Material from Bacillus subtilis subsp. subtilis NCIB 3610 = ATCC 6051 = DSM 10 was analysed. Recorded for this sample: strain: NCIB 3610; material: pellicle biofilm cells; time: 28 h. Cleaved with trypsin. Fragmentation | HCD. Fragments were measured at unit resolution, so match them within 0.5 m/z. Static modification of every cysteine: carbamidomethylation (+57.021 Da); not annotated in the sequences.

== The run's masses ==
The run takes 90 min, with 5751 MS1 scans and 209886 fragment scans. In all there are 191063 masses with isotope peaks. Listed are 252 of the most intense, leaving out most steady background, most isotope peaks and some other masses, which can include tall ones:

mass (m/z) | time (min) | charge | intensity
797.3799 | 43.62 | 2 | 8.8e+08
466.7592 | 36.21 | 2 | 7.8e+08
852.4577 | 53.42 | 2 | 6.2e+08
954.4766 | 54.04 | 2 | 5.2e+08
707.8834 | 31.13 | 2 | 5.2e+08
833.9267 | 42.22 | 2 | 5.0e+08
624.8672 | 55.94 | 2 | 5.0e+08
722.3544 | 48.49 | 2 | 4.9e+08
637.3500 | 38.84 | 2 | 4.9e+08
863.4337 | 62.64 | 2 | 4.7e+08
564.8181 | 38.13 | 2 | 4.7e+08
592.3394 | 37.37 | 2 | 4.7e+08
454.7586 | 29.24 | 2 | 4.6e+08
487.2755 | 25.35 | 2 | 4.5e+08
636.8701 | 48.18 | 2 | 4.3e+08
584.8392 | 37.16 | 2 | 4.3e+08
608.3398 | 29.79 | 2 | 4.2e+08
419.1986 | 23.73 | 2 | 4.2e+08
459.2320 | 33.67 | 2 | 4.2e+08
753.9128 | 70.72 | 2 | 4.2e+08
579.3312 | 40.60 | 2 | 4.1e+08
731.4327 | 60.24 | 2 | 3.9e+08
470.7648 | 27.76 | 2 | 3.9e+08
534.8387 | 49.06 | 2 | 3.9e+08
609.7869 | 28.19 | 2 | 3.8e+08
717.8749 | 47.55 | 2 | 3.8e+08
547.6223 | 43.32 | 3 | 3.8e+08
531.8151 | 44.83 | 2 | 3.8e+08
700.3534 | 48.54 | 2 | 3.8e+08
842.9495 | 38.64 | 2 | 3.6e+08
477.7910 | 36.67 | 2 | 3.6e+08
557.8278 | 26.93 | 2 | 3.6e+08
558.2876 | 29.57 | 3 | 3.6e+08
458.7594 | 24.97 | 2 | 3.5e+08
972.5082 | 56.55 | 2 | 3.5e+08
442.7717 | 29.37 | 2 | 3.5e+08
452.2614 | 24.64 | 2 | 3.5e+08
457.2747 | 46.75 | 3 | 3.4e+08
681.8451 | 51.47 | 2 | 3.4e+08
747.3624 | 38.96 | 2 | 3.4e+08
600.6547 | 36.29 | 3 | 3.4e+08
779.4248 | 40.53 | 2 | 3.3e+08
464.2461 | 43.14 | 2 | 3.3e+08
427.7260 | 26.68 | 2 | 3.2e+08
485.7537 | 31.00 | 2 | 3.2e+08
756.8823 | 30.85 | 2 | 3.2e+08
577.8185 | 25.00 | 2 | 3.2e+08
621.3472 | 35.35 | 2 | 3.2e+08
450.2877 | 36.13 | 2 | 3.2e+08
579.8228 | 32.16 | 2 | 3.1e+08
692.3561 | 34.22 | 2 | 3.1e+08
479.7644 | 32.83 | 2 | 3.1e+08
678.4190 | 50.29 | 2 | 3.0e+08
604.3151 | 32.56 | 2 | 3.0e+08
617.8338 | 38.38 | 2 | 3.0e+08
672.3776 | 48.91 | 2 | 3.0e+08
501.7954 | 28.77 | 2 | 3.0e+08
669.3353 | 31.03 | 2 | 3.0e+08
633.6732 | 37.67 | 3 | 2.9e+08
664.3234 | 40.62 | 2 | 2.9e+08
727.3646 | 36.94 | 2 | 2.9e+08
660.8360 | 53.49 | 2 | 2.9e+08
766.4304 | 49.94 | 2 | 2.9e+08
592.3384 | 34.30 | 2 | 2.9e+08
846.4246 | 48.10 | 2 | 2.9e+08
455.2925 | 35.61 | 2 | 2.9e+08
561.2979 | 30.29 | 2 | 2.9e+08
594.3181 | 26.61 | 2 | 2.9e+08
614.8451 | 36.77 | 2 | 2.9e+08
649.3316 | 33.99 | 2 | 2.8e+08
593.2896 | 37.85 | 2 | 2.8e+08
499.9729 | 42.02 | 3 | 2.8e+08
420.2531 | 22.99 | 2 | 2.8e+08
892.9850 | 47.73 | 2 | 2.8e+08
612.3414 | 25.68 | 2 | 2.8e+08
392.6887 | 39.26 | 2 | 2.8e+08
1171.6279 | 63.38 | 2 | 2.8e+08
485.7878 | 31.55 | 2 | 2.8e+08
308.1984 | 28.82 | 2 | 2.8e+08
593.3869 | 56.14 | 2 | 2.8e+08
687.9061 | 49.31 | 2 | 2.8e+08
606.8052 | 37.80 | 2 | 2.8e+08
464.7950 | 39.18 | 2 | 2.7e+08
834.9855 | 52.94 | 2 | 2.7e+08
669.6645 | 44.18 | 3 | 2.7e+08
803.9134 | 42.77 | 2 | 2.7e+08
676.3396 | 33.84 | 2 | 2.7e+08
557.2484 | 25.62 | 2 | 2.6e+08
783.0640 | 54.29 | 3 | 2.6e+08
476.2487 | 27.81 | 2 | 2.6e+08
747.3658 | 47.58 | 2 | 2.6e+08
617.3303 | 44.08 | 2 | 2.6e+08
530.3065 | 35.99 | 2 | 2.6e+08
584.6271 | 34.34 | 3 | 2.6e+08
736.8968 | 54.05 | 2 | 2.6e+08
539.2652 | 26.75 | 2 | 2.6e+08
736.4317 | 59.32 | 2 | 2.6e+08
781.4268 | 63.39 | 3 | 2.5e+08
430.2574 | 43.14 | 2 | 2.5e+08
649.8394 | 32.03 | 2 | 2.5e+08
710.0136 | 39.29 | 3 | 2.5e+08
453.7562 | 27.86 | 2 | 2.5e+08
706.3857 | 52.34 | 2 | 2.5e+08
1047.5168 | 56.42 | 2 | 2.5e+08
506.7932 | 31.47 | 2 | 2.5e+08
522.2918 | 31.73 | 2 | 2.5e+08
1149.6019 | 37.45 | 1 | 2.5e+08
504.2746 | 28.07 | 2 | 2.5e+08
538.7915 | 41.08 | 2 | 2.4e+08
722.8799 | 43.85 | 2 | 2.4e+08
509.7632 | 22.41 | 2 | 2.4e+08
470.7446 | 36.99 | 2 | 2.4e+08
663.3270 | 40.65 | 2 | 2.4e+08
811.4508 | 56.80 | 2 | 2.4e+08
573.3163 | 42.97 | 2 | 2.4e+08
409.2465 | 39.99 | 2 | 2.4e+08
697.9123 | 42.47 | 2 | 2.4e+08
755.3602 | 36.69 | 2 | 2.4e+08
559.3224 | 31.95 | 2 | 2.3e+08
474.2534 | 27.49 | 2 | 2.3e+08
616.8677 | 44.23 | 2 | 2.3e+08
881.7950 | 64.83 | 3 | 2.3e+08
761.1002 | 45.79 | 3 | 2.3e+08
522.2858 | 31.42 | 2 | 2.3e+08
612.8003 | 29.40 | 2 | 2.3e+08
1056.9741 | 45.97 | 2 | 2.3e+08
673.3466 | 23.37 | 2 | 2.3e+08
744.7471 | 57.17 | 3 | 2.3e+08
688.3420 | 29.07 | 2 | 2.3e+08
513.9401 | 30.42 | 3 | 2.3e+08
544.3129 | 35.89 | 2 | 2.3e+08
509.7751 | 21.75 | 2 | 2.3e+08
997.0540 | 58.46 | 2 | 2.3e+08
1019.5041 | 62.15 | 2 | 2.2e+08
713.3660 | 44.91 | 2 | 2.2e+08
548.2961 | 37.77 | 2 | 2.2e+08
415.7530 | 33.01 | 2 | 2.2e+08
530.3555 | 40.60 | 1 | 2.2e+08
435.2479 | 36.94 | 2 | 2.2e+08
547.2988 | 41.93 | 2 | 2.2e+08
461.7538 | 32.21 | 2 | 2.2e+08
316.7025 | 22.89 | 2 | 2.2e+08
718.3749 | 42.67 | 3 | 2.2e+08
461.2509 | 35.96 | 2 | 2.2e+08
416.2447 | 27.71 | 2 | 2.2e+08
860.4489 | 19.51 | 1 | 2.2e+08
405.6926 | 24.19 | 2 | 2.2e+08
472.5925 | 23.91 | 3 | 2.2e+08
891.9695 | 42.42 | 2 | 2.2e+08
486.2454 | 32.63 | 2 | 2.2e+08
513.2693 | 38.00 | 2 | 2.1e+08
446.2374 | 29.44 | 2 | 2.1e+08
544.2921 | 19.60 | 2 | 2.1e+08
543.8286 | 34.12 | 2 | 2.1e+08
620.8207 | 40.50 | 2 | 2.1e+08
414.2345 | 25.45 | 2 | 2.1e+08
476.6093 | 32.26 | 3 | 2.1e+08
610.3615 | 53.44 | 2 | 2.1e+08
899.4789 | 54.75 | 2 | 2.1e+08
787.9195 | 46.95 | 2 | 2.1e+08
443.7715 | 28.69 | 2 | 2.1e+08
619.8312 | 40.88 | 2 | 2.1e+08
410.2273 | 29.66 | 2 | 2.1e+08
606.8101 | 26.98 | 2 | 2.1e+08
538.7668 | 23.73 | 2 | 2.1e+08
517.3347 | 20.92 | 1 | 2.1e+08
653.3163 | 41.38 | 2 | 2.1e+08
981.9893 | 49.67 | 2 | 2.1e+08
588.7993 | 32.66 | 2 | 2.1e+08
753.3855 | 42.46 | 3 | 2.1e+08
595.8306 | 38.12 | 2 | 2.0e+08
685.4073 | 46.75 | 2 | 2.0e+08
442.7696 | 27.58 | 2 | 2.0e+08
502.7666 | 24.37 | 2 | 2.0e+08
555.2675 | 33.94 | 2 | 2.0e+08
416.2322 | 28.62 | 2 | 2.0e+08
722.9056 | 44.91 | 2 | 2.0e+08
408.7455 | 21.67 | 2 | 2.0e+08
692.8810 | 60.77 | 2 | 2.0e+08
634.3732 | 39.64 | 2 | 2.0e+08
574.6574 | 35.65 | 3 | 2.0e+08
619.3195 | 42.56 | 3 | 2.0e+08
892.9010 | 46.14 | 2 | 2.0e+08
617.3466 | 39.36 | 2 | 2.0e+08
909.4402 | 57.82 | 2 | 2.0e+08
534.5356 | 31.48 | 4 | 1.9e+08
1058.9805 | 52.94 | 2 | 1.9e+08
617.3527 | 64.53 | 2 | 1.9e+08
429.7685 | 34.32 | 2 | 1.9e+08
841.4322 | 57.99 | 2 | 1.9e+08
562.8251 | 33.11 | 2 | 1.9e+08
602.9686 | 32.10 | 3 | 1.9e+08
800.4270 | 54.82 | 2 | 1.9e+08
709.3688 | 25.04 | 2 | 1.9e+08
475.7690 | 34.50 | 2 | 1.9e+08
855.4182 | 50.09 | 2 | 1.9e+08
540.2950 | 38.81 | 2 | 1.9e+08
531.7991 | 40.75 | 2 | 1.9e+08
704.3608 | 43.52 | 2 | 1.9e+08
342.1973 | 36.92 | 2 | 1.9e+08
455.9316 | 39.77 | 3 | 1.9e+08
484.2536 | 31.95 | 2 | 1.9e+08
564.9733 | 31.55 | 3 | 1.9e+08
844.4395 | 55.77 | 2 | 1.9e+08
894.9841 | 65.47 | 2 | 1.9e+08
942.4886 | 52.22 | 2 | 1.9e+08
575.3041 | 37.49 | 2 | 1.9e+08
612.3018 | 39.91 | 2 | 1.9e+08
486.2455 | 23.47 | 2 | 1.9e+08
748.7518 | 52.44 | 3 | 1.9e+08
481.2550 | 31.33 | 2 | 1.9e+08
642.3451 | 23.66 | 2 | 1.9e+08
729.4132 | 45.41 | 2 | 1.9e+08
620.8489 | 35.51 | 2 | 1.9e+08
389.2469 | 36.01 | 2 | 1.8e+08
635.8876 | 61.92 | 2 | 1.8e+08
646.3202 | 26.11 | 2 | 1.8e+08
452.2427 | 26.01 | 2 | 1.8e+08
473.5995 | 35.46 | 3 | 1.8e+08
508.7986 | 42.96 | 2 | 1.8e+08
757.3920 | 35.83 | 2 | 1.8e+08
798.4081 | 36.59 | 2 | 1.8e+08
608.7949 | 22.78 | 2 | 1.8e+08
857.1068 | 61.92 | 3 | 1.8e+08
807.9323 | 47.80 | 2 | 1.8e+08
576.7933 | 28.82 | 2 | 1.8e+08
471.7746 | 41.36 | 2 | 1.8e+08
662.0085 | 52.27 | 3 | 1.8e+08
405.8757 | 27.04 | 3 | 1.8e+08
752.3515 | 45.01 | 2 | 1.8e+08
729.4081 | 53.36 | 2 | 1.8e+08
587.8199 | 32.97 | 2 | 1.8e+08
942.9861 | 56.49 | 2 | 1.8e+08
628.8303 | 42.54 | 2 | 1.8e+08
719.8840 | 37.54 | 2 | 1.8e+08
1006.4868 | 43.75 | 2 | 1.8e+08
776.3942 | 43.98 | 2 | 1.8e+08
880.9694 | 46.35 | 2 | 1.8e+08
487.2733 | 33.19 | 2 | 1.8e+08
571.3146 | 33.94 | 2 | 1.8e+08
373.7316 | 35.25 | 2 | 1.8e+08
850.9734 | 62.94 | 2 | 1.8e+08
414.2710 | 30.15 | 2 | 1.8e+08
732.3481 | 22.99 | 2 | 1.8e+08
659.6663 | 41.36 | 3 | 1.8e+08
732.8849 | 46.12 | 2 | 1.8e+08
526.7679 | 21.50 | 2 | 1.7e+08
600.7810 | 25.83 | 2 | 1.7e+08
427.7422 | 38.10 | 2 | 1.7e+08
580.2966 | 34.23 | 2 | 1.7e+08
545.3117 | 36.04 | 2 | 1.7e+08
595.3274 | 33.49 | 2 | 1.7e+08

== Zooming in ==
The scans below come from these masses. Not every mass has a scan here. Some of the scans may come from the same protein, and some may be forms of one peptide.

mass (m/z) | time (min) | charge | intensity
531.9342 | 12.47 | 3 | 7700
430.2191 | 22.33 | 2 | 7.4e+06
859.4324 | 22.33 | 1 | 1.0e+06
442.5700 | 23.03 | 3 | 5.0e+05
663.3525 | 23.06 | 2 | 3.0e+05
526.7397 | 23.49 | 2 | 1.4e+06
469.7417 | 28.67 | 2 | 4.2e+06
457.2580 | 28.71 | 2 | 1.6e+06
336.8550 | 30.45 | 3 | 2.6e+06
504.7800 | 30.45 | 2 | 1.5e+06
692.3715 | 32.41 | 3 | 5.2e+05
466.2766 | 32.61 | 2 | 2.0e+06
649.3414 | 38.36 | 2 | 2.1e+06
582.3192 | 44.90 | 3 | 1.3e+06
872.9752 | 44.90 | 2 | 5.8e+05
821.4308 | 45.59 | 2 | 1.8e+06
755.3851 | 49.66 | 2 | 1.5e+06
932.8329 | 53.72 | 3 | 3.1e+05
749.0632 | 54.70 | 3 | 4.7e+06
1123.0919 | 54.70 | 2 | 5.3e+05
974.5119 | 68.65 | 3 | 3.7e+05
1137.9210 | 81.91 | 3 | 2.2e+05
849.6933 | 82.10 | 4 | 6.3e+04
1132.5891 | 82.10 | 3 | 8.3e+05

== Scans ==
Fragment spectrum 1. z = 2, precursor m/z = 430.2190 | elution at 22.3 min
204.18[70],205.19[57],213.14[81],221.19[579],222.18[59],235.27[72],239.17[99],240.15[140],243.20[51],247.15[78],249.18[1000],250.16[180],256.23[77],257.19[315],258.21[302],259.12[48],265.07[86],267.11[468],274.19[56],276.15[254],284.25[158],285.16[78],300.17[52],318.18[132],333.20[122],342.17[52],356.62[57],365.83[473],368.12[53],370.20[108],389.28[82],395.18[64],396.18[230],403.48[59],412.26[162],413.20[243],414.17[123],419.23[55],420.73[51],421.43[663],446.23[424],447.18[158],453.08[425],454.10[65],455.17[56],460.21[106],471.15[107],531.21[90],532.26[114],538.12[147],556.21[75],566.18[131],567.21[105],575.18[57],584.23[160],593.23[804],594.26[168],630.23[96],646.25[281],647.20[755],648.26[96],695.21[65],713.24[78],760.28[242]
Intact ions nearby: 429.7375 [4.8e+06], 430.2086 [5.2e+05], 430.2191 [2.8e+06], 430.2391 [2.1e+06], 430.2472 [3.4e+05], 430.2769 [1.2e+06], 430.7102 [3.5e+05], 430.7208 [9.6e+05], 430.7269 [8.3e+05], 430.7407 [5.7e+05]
Best match: EHFGLEK
Probability correct: 0.99
Source protein: N-acetyl-S-(2-succino)cysteine monooxygenase (scmK, P54950)
Identified fragments: y5 at 593.23 | precursor-H2O++ at 421.43 | y6++ at 365.83 | b2 at 267.11 | y4 at 446.23 | y2 at 276.15 | b3-H2O at 396.18 | y5 13C at 594.26 | b5 at 584.23 | y4 13C at 447.18 | b5-H2O at 566.18 | b3 at 414.17 | b4 at 471.15 | a2 at 239.17 | y3 at 389.28 | b6-H2O at 695.21

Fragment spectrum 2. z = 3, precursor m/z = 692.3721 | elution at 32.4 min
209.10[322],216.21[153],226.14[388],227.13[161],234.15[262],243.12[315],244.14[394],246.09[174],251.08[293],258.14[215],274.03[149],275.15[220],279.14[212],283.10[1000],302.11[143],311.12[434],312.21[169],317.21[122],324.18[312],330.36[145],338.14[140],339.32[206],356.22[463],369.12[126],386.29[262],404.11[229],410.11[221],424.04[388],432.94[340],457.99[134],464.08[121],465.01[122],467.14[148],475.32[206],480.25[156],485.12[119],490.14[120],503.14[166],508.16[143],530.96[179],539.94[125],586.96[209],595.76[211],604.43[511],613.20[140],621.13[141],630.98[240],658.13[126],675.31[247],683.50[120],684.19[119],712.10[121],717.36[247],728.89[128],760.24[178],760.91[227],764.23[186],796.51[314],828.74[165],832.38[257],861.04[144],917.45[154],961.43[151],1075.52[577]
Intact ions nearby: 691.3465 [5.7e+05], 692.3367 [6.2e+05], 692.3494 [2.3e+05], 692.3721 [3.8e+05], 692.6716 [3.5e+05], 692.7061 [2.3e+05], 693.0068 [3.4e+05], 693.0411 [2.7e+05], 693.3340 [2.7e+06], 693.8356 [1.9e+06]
Best match: no reliable match

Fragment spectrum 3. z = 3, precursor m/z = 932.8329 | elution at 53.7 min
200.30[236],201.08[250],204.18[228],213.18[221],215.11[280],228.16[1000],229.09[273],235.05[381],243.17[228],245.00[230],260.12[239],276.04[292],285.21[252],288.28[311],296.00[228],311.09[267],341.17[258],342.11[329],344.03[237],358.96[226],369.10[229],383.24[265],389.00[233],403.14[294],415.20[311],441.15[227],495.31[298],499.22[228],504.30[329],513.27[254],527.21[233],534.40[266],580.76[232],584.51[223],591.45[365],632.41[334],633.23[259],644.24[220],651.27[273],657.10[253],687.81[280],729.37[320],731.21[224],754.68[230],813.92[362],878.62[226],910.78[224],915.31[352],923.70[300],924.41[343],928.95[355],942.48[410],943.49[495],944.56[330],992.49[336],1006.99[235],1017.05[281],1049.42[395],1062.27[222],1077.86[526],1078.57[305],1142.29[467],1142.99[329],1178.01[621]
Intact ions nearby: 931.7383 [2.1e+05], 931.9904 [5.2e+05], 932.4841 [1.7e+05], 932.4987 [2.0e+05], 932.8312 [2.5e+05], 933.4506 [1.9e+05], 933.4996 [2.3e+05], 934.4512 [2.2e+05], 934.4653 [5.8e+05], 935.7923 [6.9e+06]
Best match: NILTAEGLQVMATREPGGIDIAEQIR with an M+1 precursor
Probability correct: 0.99
Source protein: Thymidylate kinase (tmk, P37537)
Identified fragments: b2 at 228.16 | y22++ at 1178.01 | y20++ at 1077.86 | y21++ at 1142.29 | y19++ at 1049.42 | y15++ at 813.92 | y17++ at 928.95 | y18++ at 992.49 | y6 at 729.37 | y2 at 288.28 | b5-H2O at 495.31 | b3 at 341.17 | b5 at 513.27

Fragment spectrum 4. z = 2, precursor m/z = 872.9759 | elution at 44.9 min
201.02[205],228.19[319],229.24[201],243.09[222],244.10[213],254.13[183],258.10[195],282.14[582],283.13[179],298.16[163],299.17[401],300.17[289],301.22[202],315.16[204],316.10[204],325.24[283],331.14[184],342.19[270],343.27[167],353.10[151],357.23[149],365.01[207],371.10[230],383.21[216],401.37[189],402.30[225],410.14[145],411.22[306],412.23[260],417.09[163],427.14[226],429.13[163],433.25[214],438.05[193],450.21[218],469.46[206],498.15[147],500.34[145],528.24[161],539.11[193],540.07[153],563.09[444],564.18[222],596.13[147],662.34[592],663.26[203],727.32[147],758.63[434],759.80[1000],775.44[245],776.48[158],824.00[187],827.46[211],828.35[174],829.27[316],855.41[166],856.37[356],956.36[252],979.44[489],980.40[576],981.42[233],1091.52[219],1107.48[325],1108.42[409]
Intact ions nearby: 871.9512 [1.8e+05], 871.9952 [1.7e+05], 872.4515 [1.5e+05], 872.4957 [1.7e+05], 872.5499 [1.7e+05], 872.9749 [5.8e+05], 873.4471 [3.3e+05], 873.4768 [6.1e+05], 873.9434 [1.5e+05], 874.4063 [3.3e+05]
Best match: VKPALEQGFIVLCDR
Probability correct: 0.99
Source protein: Thymidylate kinase (tmk, P37537)
Identified fragments: y13++ at 759.80 | y5 at 662.34 | y8 at 979.44 | y4 at 563.09 | y9 at 1107.48 | b2 at 228.19 | b3 at 325.24 | y6 at 775.44 | y4 13C at 564.18 | y3 at 450.21 | y5 13C at 663.26 | y6 13C at 776.48

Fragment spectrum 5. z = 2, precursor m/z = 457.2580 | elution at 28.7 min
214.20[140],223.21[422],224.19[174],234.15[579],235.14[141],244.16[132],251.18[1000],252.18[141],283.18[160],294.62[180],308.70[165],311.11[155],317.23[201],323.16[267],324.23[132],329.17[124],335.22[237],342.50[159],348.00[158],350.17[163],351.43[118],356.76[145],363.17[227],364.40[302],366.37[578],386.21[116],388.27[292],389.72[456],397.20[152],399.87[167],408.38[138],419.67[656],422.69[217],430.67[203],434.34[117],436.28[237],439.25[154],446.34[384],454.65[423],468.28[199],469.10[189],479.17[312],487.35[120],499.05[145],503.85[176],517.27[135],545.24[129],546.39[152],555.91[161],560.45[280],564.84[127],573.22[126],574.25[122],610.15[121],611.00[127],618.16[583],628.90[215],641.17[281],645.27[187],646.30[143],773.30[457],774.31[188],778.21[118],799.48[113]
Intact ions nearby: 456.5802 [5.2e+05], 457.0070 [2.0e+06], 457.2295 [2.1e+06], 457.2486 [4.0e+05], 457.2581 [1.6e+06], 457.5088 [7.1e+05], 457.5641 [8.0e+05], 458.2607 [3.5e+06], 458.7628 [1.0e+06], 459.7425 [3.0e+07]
Best match: no peptide assigned

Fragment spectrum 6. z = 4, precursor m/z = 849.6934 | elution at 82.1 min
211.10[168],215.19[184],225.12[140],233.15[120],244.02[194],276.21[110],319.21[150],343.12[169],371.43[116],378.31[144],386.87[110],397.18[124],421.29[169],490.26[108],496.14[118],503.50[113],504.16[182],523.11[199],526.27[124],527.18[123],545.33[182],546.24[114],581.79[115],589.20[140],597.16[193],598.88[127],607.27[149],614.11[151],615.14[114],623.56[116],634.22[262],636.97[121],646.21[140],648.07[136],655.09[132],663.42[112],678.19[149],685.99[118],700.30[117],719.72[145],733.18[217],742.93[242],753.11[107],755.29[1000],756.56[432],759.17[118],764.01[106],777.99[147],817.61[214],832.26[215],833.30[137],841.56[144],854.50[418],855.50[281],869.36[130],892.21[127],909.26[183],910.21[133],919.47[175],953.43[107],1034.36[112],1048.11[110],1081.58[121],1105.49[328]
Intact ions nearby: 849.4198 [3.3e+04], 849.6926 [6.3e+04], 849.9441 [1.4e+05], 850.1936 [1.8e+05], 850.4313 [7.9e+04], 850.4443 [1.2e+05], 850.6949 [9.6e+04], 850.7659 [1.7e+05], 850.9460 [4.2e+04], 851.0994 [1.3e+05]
Best match: ACDGFNIMPPLLPEGIEVFVDQVVPILQER
Probability correct: 0.90
Source protein: N-acetyl-S-(2-succino)cysteine monooxygenase (scmK, P54950)
Identified fragments: y6 at 755.29 | y7 at 854.50 | y7 13C at 855.50 | b8 at 909.26 | y4 at 545.33 | y6++ at 378.31 | b8 13C at 910.21 | y9 at 1081.58 | y18++ at 1034.36 | y8 at 953.43

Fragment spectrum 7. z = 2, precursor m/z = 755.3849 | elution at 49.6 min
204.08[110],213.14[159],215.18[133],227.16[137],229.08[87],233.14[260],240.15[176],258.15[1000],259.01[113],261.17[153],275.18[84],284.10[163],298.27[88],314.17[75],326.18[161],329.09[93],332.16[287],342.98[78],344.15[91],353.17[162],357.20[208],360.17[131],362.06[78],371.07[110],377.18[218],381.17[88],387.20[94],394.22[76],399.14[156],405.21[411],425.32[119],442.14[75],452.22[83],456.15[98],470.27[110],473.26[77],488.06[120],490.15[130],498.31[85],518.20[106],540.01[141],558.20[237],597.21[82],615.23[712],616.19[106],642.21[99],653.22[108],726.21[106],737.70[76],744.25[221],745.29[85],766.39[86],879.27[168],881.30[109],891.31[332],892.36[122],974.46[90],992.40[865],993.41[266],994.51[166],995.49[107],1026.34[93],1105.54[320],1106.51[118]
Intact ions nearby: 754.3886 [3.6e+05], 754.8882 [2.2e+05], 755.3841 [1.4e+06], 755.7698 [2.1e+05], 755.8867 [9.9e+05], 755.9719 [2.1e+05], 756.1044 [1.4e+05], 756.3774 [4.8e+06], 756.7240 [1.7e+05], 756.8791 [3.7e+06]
Best match: SGLFITFEGPEGAGK
Probability correct: 0.99
Source protein: Thymidylate kinase (tmk, P37537)
Identified fragments: b3 at 258.15 | y10 at 992.40 | y7 at 615.23 | b4 at 405.21 | y9 at 891.31 | y11 at 1105.54 | y4 at 332.16 | y10 13C at 993.41 | y6 at 558.20 | y8 at 744.25 | a4 at 377.18 | b3-H2O at 240.15 | a5 at 490.15 | y9 13C at 892.36 | y11 13C at 1106.51 | y2 at 204.08 | b5 at 518.20 | y7 13C at 616.19 | b4-H2O at 387.20 | b7 at 766.39 | y8 13C at 745.29 | y3 at 275.18 | y7-H2O at 597.21 | y4-H2O at 314.17

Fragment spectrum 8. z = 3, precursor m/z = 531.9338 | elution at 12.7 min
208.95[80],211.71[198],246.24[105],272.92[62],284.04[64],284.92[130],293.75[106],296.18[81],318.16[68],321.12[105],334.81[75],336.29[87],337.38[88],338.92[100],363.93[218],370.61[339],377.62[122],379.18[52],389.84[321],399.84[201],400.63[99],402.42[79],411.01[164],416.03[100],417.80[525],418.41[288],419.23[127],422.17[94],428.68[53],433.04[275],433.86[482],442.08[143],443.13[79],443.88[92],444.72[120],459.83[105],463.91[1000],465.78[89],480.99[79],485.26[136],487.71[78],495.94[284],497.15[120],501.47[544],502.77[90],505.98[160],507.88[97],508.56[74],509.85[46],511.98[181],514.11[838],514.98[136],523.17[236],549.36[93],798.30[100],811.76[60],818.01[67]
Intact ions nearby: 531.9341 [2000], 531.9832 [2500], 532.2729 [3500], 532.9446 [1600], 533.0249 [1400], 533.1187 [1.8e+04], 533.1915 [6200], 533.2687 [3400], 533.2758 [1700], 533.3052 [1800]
Best match: no confident match

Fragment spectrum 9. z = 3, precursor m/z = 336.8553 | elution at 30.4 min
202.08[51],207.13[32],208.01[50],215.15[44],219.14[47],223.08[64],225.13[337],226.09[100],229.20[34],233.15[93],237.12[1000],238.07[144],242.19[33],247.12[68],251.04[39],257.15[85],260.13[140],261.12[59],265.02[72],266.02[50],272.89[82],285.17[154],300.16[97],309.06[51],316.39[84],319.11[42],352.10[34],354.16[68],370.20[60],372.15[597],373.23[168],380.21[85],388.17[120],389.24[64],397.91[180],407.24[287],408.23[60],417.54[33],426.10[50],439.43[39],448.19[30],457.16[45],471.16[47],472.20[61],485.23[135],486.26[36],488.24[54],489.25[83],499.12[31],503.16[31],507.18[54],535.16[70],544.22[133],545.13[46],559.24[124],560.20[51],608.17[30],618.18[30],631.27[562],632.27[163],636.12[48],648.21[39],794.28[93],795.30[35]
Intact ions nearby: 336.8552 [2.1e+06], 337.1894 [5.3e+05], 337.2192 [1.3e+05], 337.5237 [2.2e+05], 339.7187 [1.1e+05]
Best match: LTYSHFLK
Probability correct: 0.99
Source protein: tRNA (guanine-N(7)-)-methyltransferase (trmB, O34522)
Identified fragments: y5 at 631.27 | y3 at 407.24 | y6++ at 397.91 | y5 13C at 632.27 | y2 at 260.13 | y4 at 544.22 | y6 at 794.28 | b4++ at 233.15 | y5++ at 316.39 | y4++ at 272.89 | y3 13C at 408.23 | y4 13C at 545.13 | b2 at 215.15 | y6 13C at 795.30 | y7++ at 448.19

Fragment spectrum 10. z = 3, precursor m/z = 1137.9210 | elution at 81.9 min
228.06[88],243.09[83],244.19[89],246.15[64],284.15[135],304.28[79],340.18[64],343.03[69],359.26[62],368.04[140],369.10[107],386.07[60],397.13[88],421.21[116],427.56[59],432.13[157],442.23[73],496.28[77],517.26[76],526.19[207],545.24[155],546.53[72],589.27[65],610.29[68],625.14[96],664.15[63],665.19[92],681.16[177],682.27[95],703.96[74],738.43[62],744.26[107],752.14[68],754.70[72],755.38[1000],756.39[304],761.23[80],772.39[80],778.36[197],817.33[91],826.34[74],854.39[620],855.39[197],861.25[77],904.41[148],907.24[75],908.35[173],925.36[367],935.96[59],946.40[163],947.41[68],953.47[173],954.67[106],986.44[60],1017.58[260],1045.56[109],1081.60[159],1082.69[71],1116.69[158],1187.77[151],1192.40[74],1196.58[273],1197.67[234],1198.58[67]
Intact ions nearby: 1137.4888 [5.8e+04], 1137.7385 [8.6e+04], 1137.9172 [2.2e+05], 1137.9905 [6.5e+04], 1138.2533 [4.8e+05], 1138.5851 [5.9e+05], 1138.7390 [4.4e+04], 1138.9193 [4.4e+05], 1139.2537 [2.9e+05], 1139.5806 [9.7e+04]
Compared with scan 6, the neutral mass is about 16.00 Da heavier. Shared peaks include scan 6's y4, y6, y7, y8 and y9. Moved by the same mass: that scan's b8 to 925.36.
Best match: ACDGFNIM(+15.99)PPLLPEGIEVFVDQVVPILQER
Probability correct: 0.90
Source protein: N-acetyl-S-(2-succino)cysteine monooxygenase (scmK, P54950)
Identified fragments: y6 at 755.38 | y7 at 854.39 | b8 at 925.36 | y6 13C at 756.39 | y10 at 1196.58 | y10 13C at 1197.67 | b7 at 778.36 | y7 13C at 855.39 | b8-NH3 at 908.35 | y8 at 953.47 | y9 at 1081.60 | y3 at 432.13 | y4 at 545.24 | b6 at 665.19 | b7-NH3 at 761.23 | b8-H2O at 907.24 | y9 13C at 1082.69 | y6-NH3 at 738.43 | b4-H2O at 386.07 | b17++ at 935.96

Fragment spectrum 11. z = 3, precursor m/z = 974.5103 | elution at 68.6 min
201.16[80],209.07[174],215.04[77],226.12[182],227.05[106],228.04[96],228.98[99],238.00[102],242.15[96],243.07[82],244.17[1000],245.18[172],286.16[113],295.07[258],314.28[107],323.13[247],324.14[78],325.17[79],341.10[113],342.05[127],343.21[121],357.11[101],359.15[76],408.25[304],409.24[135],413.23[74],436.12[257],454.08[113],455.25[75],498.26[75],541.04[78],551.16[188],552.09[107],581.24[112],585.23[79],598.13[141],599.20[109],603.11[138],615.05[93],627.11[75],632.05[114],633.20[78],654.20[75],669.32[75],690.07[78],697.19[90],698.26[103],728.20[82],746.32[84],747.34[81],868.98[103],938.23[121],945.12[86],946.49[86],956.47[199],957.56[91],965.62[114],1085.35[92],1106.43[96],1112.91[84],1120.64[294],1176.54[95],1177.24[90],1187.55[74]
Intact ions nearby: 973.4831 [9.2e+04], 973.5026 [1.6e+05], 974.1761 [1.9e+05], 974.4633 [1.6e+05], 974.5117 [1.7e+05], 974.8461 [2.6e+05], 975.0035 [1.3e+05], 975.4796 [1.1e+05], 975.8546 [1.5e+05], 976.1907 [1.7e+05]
Best match: EPGGIDIAEQIREVILNENNILMDPK with an M+1 precursor
Probability correct: 0.45
Other possibilities: EPGGIDIAEQ(+0.98)IREVILNENNILMDPK, 0.10; EPGGIDIAEQIREVILNENN(+0.98)ILMDPK, 0.10; EPGGIDIAEQIREVILNEN(+0.98)NILMDPK, 0.10
Source protein: Thymidylate kinase (tmk, P37537), if the peptide is right
Identified fragments for the leading candidate: y2 at 244.17 | b5-H2O at 436.12 | b4-H2O at 323.13 | y16++ at 956.47 | b6-H2O at 551.16 | y2-H2O at 226.12 | b2-H2O at 209.07 | y5 at 603.11 | b5 at 454.08 | b4 at 341.10 | b11-NH3 at 1106.43 | y20++ at 1176.54 | y5-H2O at 585.23 | y3 at 359.15 | a7 at 654.20 | y10 at 1187.55

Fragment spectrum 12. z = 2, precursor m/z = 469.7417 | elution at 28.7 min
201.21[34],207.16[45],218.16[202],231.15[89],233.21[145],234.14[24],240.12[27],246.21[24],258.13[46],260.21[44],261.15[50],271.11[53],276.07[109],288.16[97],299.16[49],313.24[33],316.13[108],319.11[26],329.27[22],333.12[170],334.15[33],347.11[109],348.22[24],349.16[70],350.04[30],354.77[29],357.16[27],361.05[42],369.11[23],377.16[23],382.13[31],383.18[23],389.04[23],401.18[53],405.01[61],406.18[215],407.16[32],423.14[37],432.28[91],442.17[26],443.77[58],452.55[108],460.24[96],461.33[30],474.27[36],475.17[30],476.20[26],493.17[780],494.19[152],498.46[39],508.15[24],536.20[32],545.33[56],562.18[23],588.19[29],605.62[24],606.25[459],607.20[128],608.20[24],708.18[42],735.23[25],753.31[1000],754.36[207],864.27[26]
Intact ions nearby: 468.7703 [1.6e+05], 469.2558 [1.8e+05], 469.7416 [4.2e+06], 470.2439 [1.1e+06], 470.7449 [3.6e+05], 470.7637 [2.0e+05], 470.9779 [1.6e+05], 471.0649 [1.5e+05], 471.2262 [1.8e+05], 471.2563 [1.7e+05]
Best match: GQFISGMAK
Probability correct: 0.95
Source protein: tRNA (guanine-N(7)-)-methyltransferase (trmB, O34522)
Identified fragments: y7 at 753.31 | y5 at 493.17 | y6 at 606.25 | y4 at 406.18 | y7 13C at 754.36 | y2 at 218.16 | b3 at 333.12 | y5 13C at 494.19 | y6 13C at 607.20 | b3-NH3 at 316.13 | y8-H2O++ at 432.28 | y3 at 349.16 | y4 13C at 407.16 | y6-H2O at 588.19

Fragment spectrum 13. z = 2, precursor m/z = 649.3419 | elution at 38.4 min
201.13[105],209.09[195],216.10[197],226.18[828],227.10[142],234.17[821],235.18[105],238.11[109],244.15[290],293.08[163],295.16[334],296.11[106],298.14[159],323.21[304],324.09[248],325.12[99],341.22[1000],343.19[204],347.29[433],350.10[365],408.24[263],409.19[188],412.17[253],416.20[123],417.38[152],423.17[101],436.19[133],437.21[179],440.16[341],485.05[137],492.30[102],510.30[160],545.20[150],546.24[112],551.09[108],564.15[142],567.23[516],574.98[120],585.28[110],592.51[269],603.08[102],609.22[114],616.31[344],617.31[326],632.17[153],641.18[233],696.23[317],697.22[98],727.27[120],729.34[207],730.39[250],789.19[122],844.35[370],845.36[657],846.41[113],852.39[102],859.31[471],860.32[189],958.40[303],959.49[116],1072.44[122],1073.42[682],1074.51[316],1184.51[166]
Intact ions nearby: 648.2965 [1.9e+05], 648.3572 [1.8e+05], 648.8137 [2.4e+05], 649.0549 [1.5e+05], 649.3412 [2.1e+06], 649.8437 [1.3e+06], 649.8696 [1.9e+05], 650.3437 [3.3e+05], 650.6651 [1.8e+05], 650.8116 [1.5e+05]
Best match: EPGGIDIAEQIR
Probability correct: 0.99
Source protein: Thymidylate kinase (tmk, P37537)
Identified fragments: b4 at 341.22 | y7 at 844.35 | y5 at 616.31 | b4-H2O at 323.21 | y6 at 729.34 | b2-H2O at 209.09 | y4 at 545.20 | b5-H2O at 436.19 | y3 at 416.20 | b6-H2O at 551.09

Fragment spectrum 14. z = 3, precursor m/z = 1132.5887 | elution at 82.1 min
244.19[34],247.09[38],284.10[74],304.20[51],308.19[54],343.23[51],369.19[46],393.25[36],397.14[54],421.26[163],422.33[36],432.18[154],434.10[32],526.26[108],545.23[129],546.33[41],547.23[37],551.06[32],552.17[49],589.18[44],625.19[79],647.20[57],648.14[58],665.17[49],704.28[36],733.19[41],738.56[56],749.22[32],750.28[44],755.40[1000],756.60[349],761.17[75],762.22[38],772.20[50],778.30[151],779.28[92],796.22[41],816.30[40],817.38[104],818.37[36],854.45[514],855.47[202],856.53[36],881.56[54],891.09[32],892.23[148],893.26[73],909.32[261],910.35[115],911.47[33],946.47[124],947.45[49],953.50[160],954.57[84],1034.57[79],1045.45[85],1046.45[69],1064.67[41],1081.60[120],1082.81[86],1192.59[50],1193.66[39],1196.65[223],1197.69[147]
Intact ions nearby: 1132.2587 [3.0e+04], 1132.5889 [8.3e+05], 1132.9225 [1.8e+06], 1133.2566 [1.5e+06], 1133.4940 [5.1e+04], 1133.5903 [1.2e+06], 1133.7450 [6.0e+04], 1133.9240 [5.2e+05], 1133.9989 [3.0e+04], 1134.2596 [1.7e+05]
The same neutral mass as scan 6, in a different charge state and at about the same time. The peaks in common include that scan's b8, y4, y6, y7, y8 and y9.
Best match: ACDGFNIMPPLLPEGIEVFVDQVVPILQER
Probability correct: 0.90
Source protein: N-acetyl-S-(2-succino)cysteine monooxygenase (scmK, P54950)
Identified fragments: y6 at 755.40 | y7 at 854.45 | b8 at 909.32 | y10 at 1196.65 | y7 13C at 855.47 | y8 at 953.50 | y3 at 432.18 | b7 at 778.30 | b8-NH3 or y15++ at 892.23 | y10 13C at 1197.69 | y4 at 545.23 | y9 at 1081.60 | b8 13C at 910.35 | b7 13C at 779.28 | y8 13C at 954.57 | b6-NH3 at 648.14 | b6-H2O at 647.20 | y2 at 304.20 | b6 at 665.17 | a7 at 750.28 | y4 13C at 546.33 | y9-NH3 at 1064.67 | b5 at 551.06

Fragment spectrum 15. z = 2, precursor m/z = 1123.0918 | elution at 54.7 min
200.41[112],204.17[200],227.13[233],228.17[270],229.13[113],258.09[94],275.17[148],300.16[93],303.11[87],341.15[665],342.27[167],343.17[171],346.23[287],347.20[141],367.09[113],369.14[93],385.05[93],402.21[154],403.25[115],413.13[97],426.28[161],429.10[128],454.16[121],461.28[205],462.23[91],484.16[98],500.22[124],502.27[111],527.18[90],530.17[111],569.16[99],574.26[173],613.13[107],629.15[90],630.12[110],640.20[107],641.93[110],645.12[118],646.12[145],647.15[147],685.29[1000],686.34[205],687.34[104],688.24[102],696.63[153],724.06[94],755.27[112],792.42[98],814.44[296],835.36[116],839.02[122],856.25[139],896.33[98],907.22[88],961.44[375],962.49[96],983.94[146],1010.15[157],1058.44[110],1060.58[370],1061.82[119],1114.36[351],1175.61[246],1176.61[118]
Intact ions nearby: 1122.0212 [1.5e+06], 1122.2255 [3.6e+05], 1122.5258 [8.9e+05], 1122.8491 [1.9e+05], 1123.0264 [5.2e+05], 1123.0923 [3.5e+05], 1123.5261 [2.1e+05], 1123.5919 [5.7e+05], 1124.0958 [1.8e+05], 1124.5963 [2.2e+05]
Best match: LLNIDADTLTDVFEPGEVKR
Probability correct: 0.99
Source protein: tRNA (guanine-N(7)-)-methyltransferase (trmB, O34522)
Identified fragments: y6 at 685.29 | b3 at 341.15 | y8 at 961.44 | y9 at 1060.58 | precursor-H2O++ at 1114.36 | y7 at 814.44 | y10 at 1175.61 | b2 at 227.13 | y6 13C at 686.34 | a4 at 426.28 | y18++ at 1010.15 | y3 at 402.21 | b8 at 856.25 | y15++ at 839.02 | b4 at 454.16 | y10 13C at 1176.61 | b7 at 755.27 | b6 at 640.20 | b5 at 569.16 | y8 13C at 962.49 | y2 at 303.11

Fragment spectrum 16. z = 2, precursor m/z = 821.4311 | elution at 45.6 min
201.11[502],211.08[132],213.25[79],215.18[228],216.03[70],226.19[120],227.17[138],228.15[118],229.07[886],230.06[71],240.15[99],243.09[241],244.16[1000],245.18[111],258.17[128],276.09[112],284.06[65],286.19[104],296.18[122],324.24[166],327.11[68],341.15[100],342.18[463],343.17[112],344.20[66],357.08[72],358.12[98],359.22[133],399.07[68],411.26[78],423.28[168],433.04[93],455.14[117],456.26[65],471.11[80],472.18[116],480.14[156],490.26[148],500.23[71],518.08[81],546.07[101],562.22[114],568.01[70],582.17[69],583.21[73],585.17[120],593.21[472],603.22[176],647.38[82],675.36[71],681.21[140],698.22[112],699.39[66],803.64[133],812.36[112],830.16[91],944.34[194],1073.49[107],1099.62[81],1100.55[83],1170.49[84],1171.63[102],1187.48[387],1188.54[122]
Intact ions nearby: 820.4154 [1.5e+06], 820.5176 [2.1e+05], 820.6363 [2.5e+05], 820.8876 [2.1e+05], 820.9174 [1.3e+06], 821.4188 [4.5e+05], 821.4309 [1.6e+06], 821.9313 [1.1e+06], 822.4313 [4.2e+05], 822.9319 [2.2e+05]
Best match: EVILNENNILMDPK
Probability correct: 0.99
Source protein: Thymidylate kinase (tmk, P37537)
Identified fragments: y2 at 244.16 | b2 at 229.07 | a2 at 201.11 | b3 at 342.18 | y10 at 1187.48 | y8 at 944.34 | y5 at 603.22 | b3-H2O at 324.24 | y4 at 490.26 | b6-NH3 at 681.21 | y2-NH3 at 227.17 | y3 at 359.22 | b2-H2O at 211.08 | y10 13C at 1188.54 | y2-H2O at 226.19 | b4 at 455.14 | y4-H2O at 472.18 | b6 at 698.22 | y9 at 1073.49 | y3-H2O at 341.15 | y10-NH3 at 1170.49

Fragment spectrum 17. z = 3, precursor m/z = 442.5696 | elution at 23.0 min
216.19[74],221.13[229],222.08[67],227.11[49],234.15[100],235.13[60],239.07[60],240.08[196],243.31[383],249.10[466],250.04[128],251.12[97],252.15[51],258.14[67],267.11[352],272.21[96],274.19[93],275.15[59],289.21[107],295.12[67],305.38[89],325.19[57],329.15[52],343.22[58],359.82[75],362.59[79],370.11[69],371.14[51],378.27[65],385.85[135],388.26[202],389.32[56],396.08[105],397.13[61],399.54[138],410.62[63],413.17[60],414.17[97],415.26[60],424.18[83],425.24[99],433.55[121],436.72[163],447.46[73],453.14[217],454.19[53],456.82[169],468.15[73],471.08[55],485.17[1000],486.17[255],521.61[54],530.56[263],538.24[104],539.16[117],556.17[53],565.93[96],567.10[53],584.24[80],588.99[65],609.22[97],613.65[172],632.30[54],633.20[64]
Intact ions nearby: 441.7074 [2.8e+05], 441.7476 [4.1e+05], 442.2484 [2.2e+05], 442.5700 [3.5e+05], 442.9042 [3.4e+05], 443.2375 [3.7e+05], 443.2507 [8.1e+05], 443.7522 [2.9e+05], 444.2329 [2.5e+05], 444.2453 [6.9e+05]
Relative to scan 1, the neutral mass is about 466.26 Da heavier. The peaks in common include scan 1's b2, b3 and b5.
Best match: EHFGLEKPVNR
Probability correct: 0.99
Source protein: N-acetyl-S-(2-succino)cysteine monooxygenase (scmK, P54950)
Identified fragments: y4 at 485.17 | b2-H2O at 249.10 | y4++ at 243.31 | b2 at 267.11 | y9++ at 530.56 | y4 13C at 486.17 | y3 at 388.26 | y8++ at 456.82 | precursor-H2O+++ at 436.72 | y2 at 289.21 | b3 at 414.17 | b5 at 584.24 | y3 13C at 389.32

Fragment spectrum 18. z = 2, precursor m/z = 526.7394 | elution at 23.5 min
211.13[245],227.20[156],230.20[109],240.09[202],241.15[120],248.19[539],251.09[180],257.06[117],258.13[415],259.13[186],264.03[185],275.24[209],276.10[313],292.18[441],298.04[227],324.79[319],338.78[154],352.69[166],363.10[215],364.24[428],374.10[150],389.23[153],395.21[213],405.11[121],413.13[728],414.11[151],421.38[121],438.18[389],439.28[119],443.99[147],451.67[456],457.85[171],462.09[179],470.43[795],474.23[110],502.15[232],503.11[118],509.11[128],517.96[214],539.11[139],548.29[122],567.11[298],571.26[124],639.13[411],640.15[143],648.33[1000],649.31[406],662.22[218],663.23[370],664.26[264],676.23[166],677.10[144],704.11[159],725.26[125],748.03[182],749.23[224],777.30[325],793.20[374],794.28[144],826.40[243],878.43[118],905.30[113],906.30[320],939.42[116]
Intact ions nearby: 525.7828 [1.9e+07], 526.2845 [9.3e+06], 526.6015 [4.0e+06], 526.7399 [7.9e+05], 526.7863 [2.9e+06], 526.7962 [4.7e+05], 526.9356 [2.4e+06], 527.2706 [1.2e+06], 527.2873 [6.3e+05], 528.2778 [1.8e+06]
Best match: M(+15.99)QEWVDTK
Probability correct: 0.99
Source protein: N-acetyl-S-(2-succino)cysteine monooxygenase (scmK, P54950)
Identified fragments: y5 at 648.33 | y2 at 248.19 | b2-H2O at 258.13 | y5 13C at 649.31 | y6 at 777.30 | b7 at 906.30 | y5++ at 324.79 | b2 at 276.10 | y3 at 363.10 | precursor-H2O++ at 517.96 | y6++ at 389.23 | b3 at 405.11 | y7 at 905.30 | y2-H2O at 230.20

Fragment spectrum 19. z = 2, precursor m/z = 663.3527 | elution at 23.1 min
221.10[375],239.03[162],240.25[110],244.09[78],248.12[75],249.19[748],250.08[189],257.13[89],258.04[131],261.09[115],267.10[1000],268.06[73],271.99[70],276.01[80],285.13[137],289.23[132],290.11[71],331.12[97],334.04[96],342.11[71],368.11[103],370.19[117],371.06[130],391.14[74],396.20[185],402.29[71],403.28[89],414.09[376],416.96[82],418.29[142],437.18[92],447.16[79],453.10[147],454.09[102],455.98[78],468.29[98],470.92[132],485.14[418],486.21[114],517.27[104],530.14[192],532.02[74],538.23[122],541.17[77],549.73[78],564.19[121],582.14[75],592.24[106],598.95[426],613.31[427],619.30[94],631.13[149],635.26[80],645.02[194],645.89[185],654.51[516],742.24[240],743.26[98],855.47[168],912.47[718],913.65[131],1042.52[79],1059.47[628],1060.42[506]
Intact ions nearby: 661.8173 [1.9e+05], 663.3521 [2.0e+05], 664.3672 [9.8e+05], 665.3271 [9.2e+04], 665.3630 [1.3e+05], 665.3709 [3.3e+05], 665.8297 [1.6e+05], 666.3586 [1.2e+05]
The same neutral mass as scan 17, in a different charge state and at about the same time. The peaks in common include that scan's b2, b3, y2, y4 and y9++.
Best match: EHFGLEKPVNR
Probability correct: 0.99
Source protein: N-acetyl-S-(2-succino)cysteine monooxygenase (scmK, P54950)
Identified fragments: b2 at 267.10 | y8 at 912.47 | y9 at 1059.47 | precursor-H2O++ at 654.51 | y9 13C at 1060.42 | y5 at 613.31 | y10++ at 598.95 | y4 at 485.14 | b3 at 414.09 | y6 at 742.24 | y9++ at 530.14 | b3-H2O at 396.20 | y7 at 855.47 | a2 at 239.03 | b4-H2O at 453.10 | y2 at 289.23 | b4 at 470.92 | y8 13C at 913.65 | y3-NH3 at 371.06 | y3-H2O at 370.19 | y4 13C at 486.21 | y6 13C at 743.26 | y9-NH3 at 1042.52 | y2-NH3 at 271.99

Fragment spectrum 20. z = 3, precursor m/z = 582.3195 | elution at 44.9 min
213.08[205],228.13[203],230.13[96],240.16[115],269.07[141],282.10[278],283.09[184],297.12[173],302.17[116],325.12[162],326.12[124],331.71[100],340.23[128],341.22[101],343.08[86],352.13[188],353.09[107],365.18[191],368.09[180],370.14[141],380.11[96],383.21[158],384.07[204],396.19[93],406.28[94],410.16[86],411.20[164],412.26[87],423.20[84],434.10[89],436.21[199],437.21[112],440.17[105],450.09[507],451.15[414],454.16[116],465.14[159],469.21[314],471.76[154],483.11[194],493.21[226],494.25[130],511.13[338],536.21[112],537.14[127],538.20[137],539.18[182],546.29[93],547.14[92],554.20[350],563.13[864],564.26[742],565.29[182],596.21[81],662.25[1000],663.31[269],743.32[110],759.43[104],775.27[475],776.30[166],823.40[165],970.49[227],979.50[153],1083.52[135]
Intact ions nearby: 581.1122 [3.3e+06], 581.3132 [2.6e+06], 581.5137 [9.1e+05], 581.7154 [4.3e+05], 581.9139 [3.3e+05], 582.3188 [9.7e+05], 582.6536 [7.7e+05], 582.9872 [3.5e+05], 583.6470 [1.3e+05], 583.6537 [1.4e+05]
Same neutral mass as scan 4, in a different charge state and at about the same time. Recurring here: that scan's b2, b3, y3, y4, y5, y6, y8 and y13++.
Best match: VKPALEQGFIVLCDR
Probability correct: 0.99
Source protein: Thymidylate kinase (tmk, P37537)
Identified fragments: y5 at 662.25 | y4 at 563.13 | y3 at 450.09 | y6 at 775.27 | y9++ at 554.20 | y4++ at 282.10 | y5 13C at 663.31 | b9 at 970.49 | b2 at 228.13 | a3 at 297.12 | y6 13C at 776.30 | b8 or y14++ at 823.40 | b3 at 325.12 | y8 at 979.50 | b10 at 1083.52 | y13++ at 759.43 | y5++ at 331.71 | b4 at 396.19

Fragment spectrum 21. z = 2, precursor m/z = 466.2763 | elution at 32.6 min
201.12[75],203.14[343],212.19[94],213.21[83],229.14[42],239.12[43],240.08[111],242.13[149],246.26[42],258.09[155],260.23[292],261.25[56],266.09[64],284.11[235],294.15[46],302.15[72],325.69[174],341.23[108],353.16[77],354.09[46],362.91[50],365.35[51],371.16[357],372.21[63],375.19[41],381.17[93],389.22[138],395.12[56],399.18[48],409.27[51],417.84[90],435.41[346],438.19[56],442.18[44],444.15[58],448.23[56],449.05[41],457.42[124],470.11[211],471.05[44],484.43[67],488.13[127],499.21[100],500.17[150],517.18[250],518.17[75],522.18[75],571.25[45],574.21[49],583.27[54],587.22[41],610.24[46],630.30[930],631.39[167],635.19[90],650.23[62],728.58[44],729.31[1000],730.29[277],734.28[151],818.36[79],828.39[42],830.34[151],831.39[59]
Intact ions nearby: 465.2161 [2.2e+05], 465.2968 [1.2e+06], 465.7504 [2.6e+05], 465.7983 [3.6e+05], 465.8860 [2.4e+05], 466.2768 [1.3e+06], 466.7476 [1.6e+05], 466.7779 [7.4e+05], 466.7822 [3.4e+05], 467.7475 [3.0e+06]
Best match: TTVLQEIK
Probability correct: 0.99
Source protein: Thymidylate kinase (tmk, P37537)
Identified fragments: y6 at 729.31 | y5 at 630.30 | y3-H2O at 371.16 | b2 at 203.14 | y2 at 260.23 | y6 13C at 730.29 | y4 at 517.18 | b3-H2O at 284.11 | y5 13C at 631.39 | y7 at 830.34 | y4-NH3 at 500.17 | y2-H2O at 242.13 | y3 at 389.22 | precursor-H2O++ at 457.42 | y4-H2O at 499.21 | y4 13C at 518.17 | b3 at 302.15 | y7 13C at 831.39

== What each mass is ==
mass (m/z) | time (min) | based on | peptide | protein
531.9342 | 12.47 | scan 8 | unknown | -
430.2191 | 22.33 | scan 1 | EHFGLEK | scmK
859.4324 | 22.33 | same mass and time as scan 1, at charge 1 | EHFGLEK | scmK
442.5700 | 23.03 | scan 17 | EHFGLEKPVNR | scmK
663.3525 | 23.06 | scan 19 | EHFGLEKPVNR | scmK
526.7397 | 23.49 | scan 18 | M(+15.99)QEWVDTK | scmK
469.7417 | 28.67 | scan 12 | GQFISGMAK | trmB
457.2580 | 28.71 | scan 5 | unknown | -
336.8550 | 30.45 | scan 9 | LTYSHFLK | trmB
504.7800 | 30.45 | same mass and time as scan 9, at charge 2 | LTYSHFLK | trmB
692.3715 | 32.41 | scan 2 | unknown | -
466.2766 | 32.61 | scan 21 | TTVLQEIK | tmk
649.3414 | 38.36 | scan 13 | EPGGIDIAEQIR | tmk
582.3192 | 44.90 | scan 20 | VKPALEQGFIVLCDR | tmk
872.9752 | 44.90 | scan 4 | VKPALEQGFIVLCDR | tmk
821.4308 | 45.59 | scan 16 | EVILNENNILMDPK | tmk
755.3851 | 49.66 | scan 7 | SGLFITFEGPEGAGK | tmk
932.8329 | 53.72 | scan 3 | NILTAEGLQVMATREPGGIDIAEQIR with an M+1 precursor | tmk
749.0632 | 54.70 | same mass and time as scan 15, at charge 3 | LLNIDADTLTDVFEPGEVKR | trmB
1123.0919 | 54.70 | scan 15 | LLNIDADTLTDVFEPGEVKR | trmB
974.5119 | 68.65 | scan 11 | EPGGIDIAEQIREVILNENNILMDPK with an M+1 precursor (only a guess) | tmk, if the peptide is right
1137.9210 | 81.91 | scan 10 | ACDGFNIM(+15.99)PPLLPEGIEVFVDQVVPILQER | scmK
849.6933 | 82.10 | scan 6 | ACDGFNIMPPLLPEGIEVFVDQVVPILQER | scmK
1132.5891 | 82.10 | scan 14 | ACDGFNIMPPLLPEGIEVFVDQVVPILQER | scmK

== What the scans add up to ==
- Scans 1, 6, 10, 14, 17, 18 and 19: 4 peptides of N-acetyl-S-(2-succino)cysteine monooxygenase (scmK, P54950). These scans cover residues 377-414 and 428-438 of its 441 residues.
- Scans 3, 4, 7, 13, 16, 20 and 21: 6 peptides of Thymidylate kinase (tmk, P37537). These scans cover residues 2-64 and 82-96 of its 212 residues. Scan 11 may belong here too.
- Scans 9, 12 and 15: 3 peptides of tRNA (guanine-N(7)-)-methyltransferase (trmB, O34522). These scans cover residues 50-58, 92-111 and 130-137 of its 213 residues.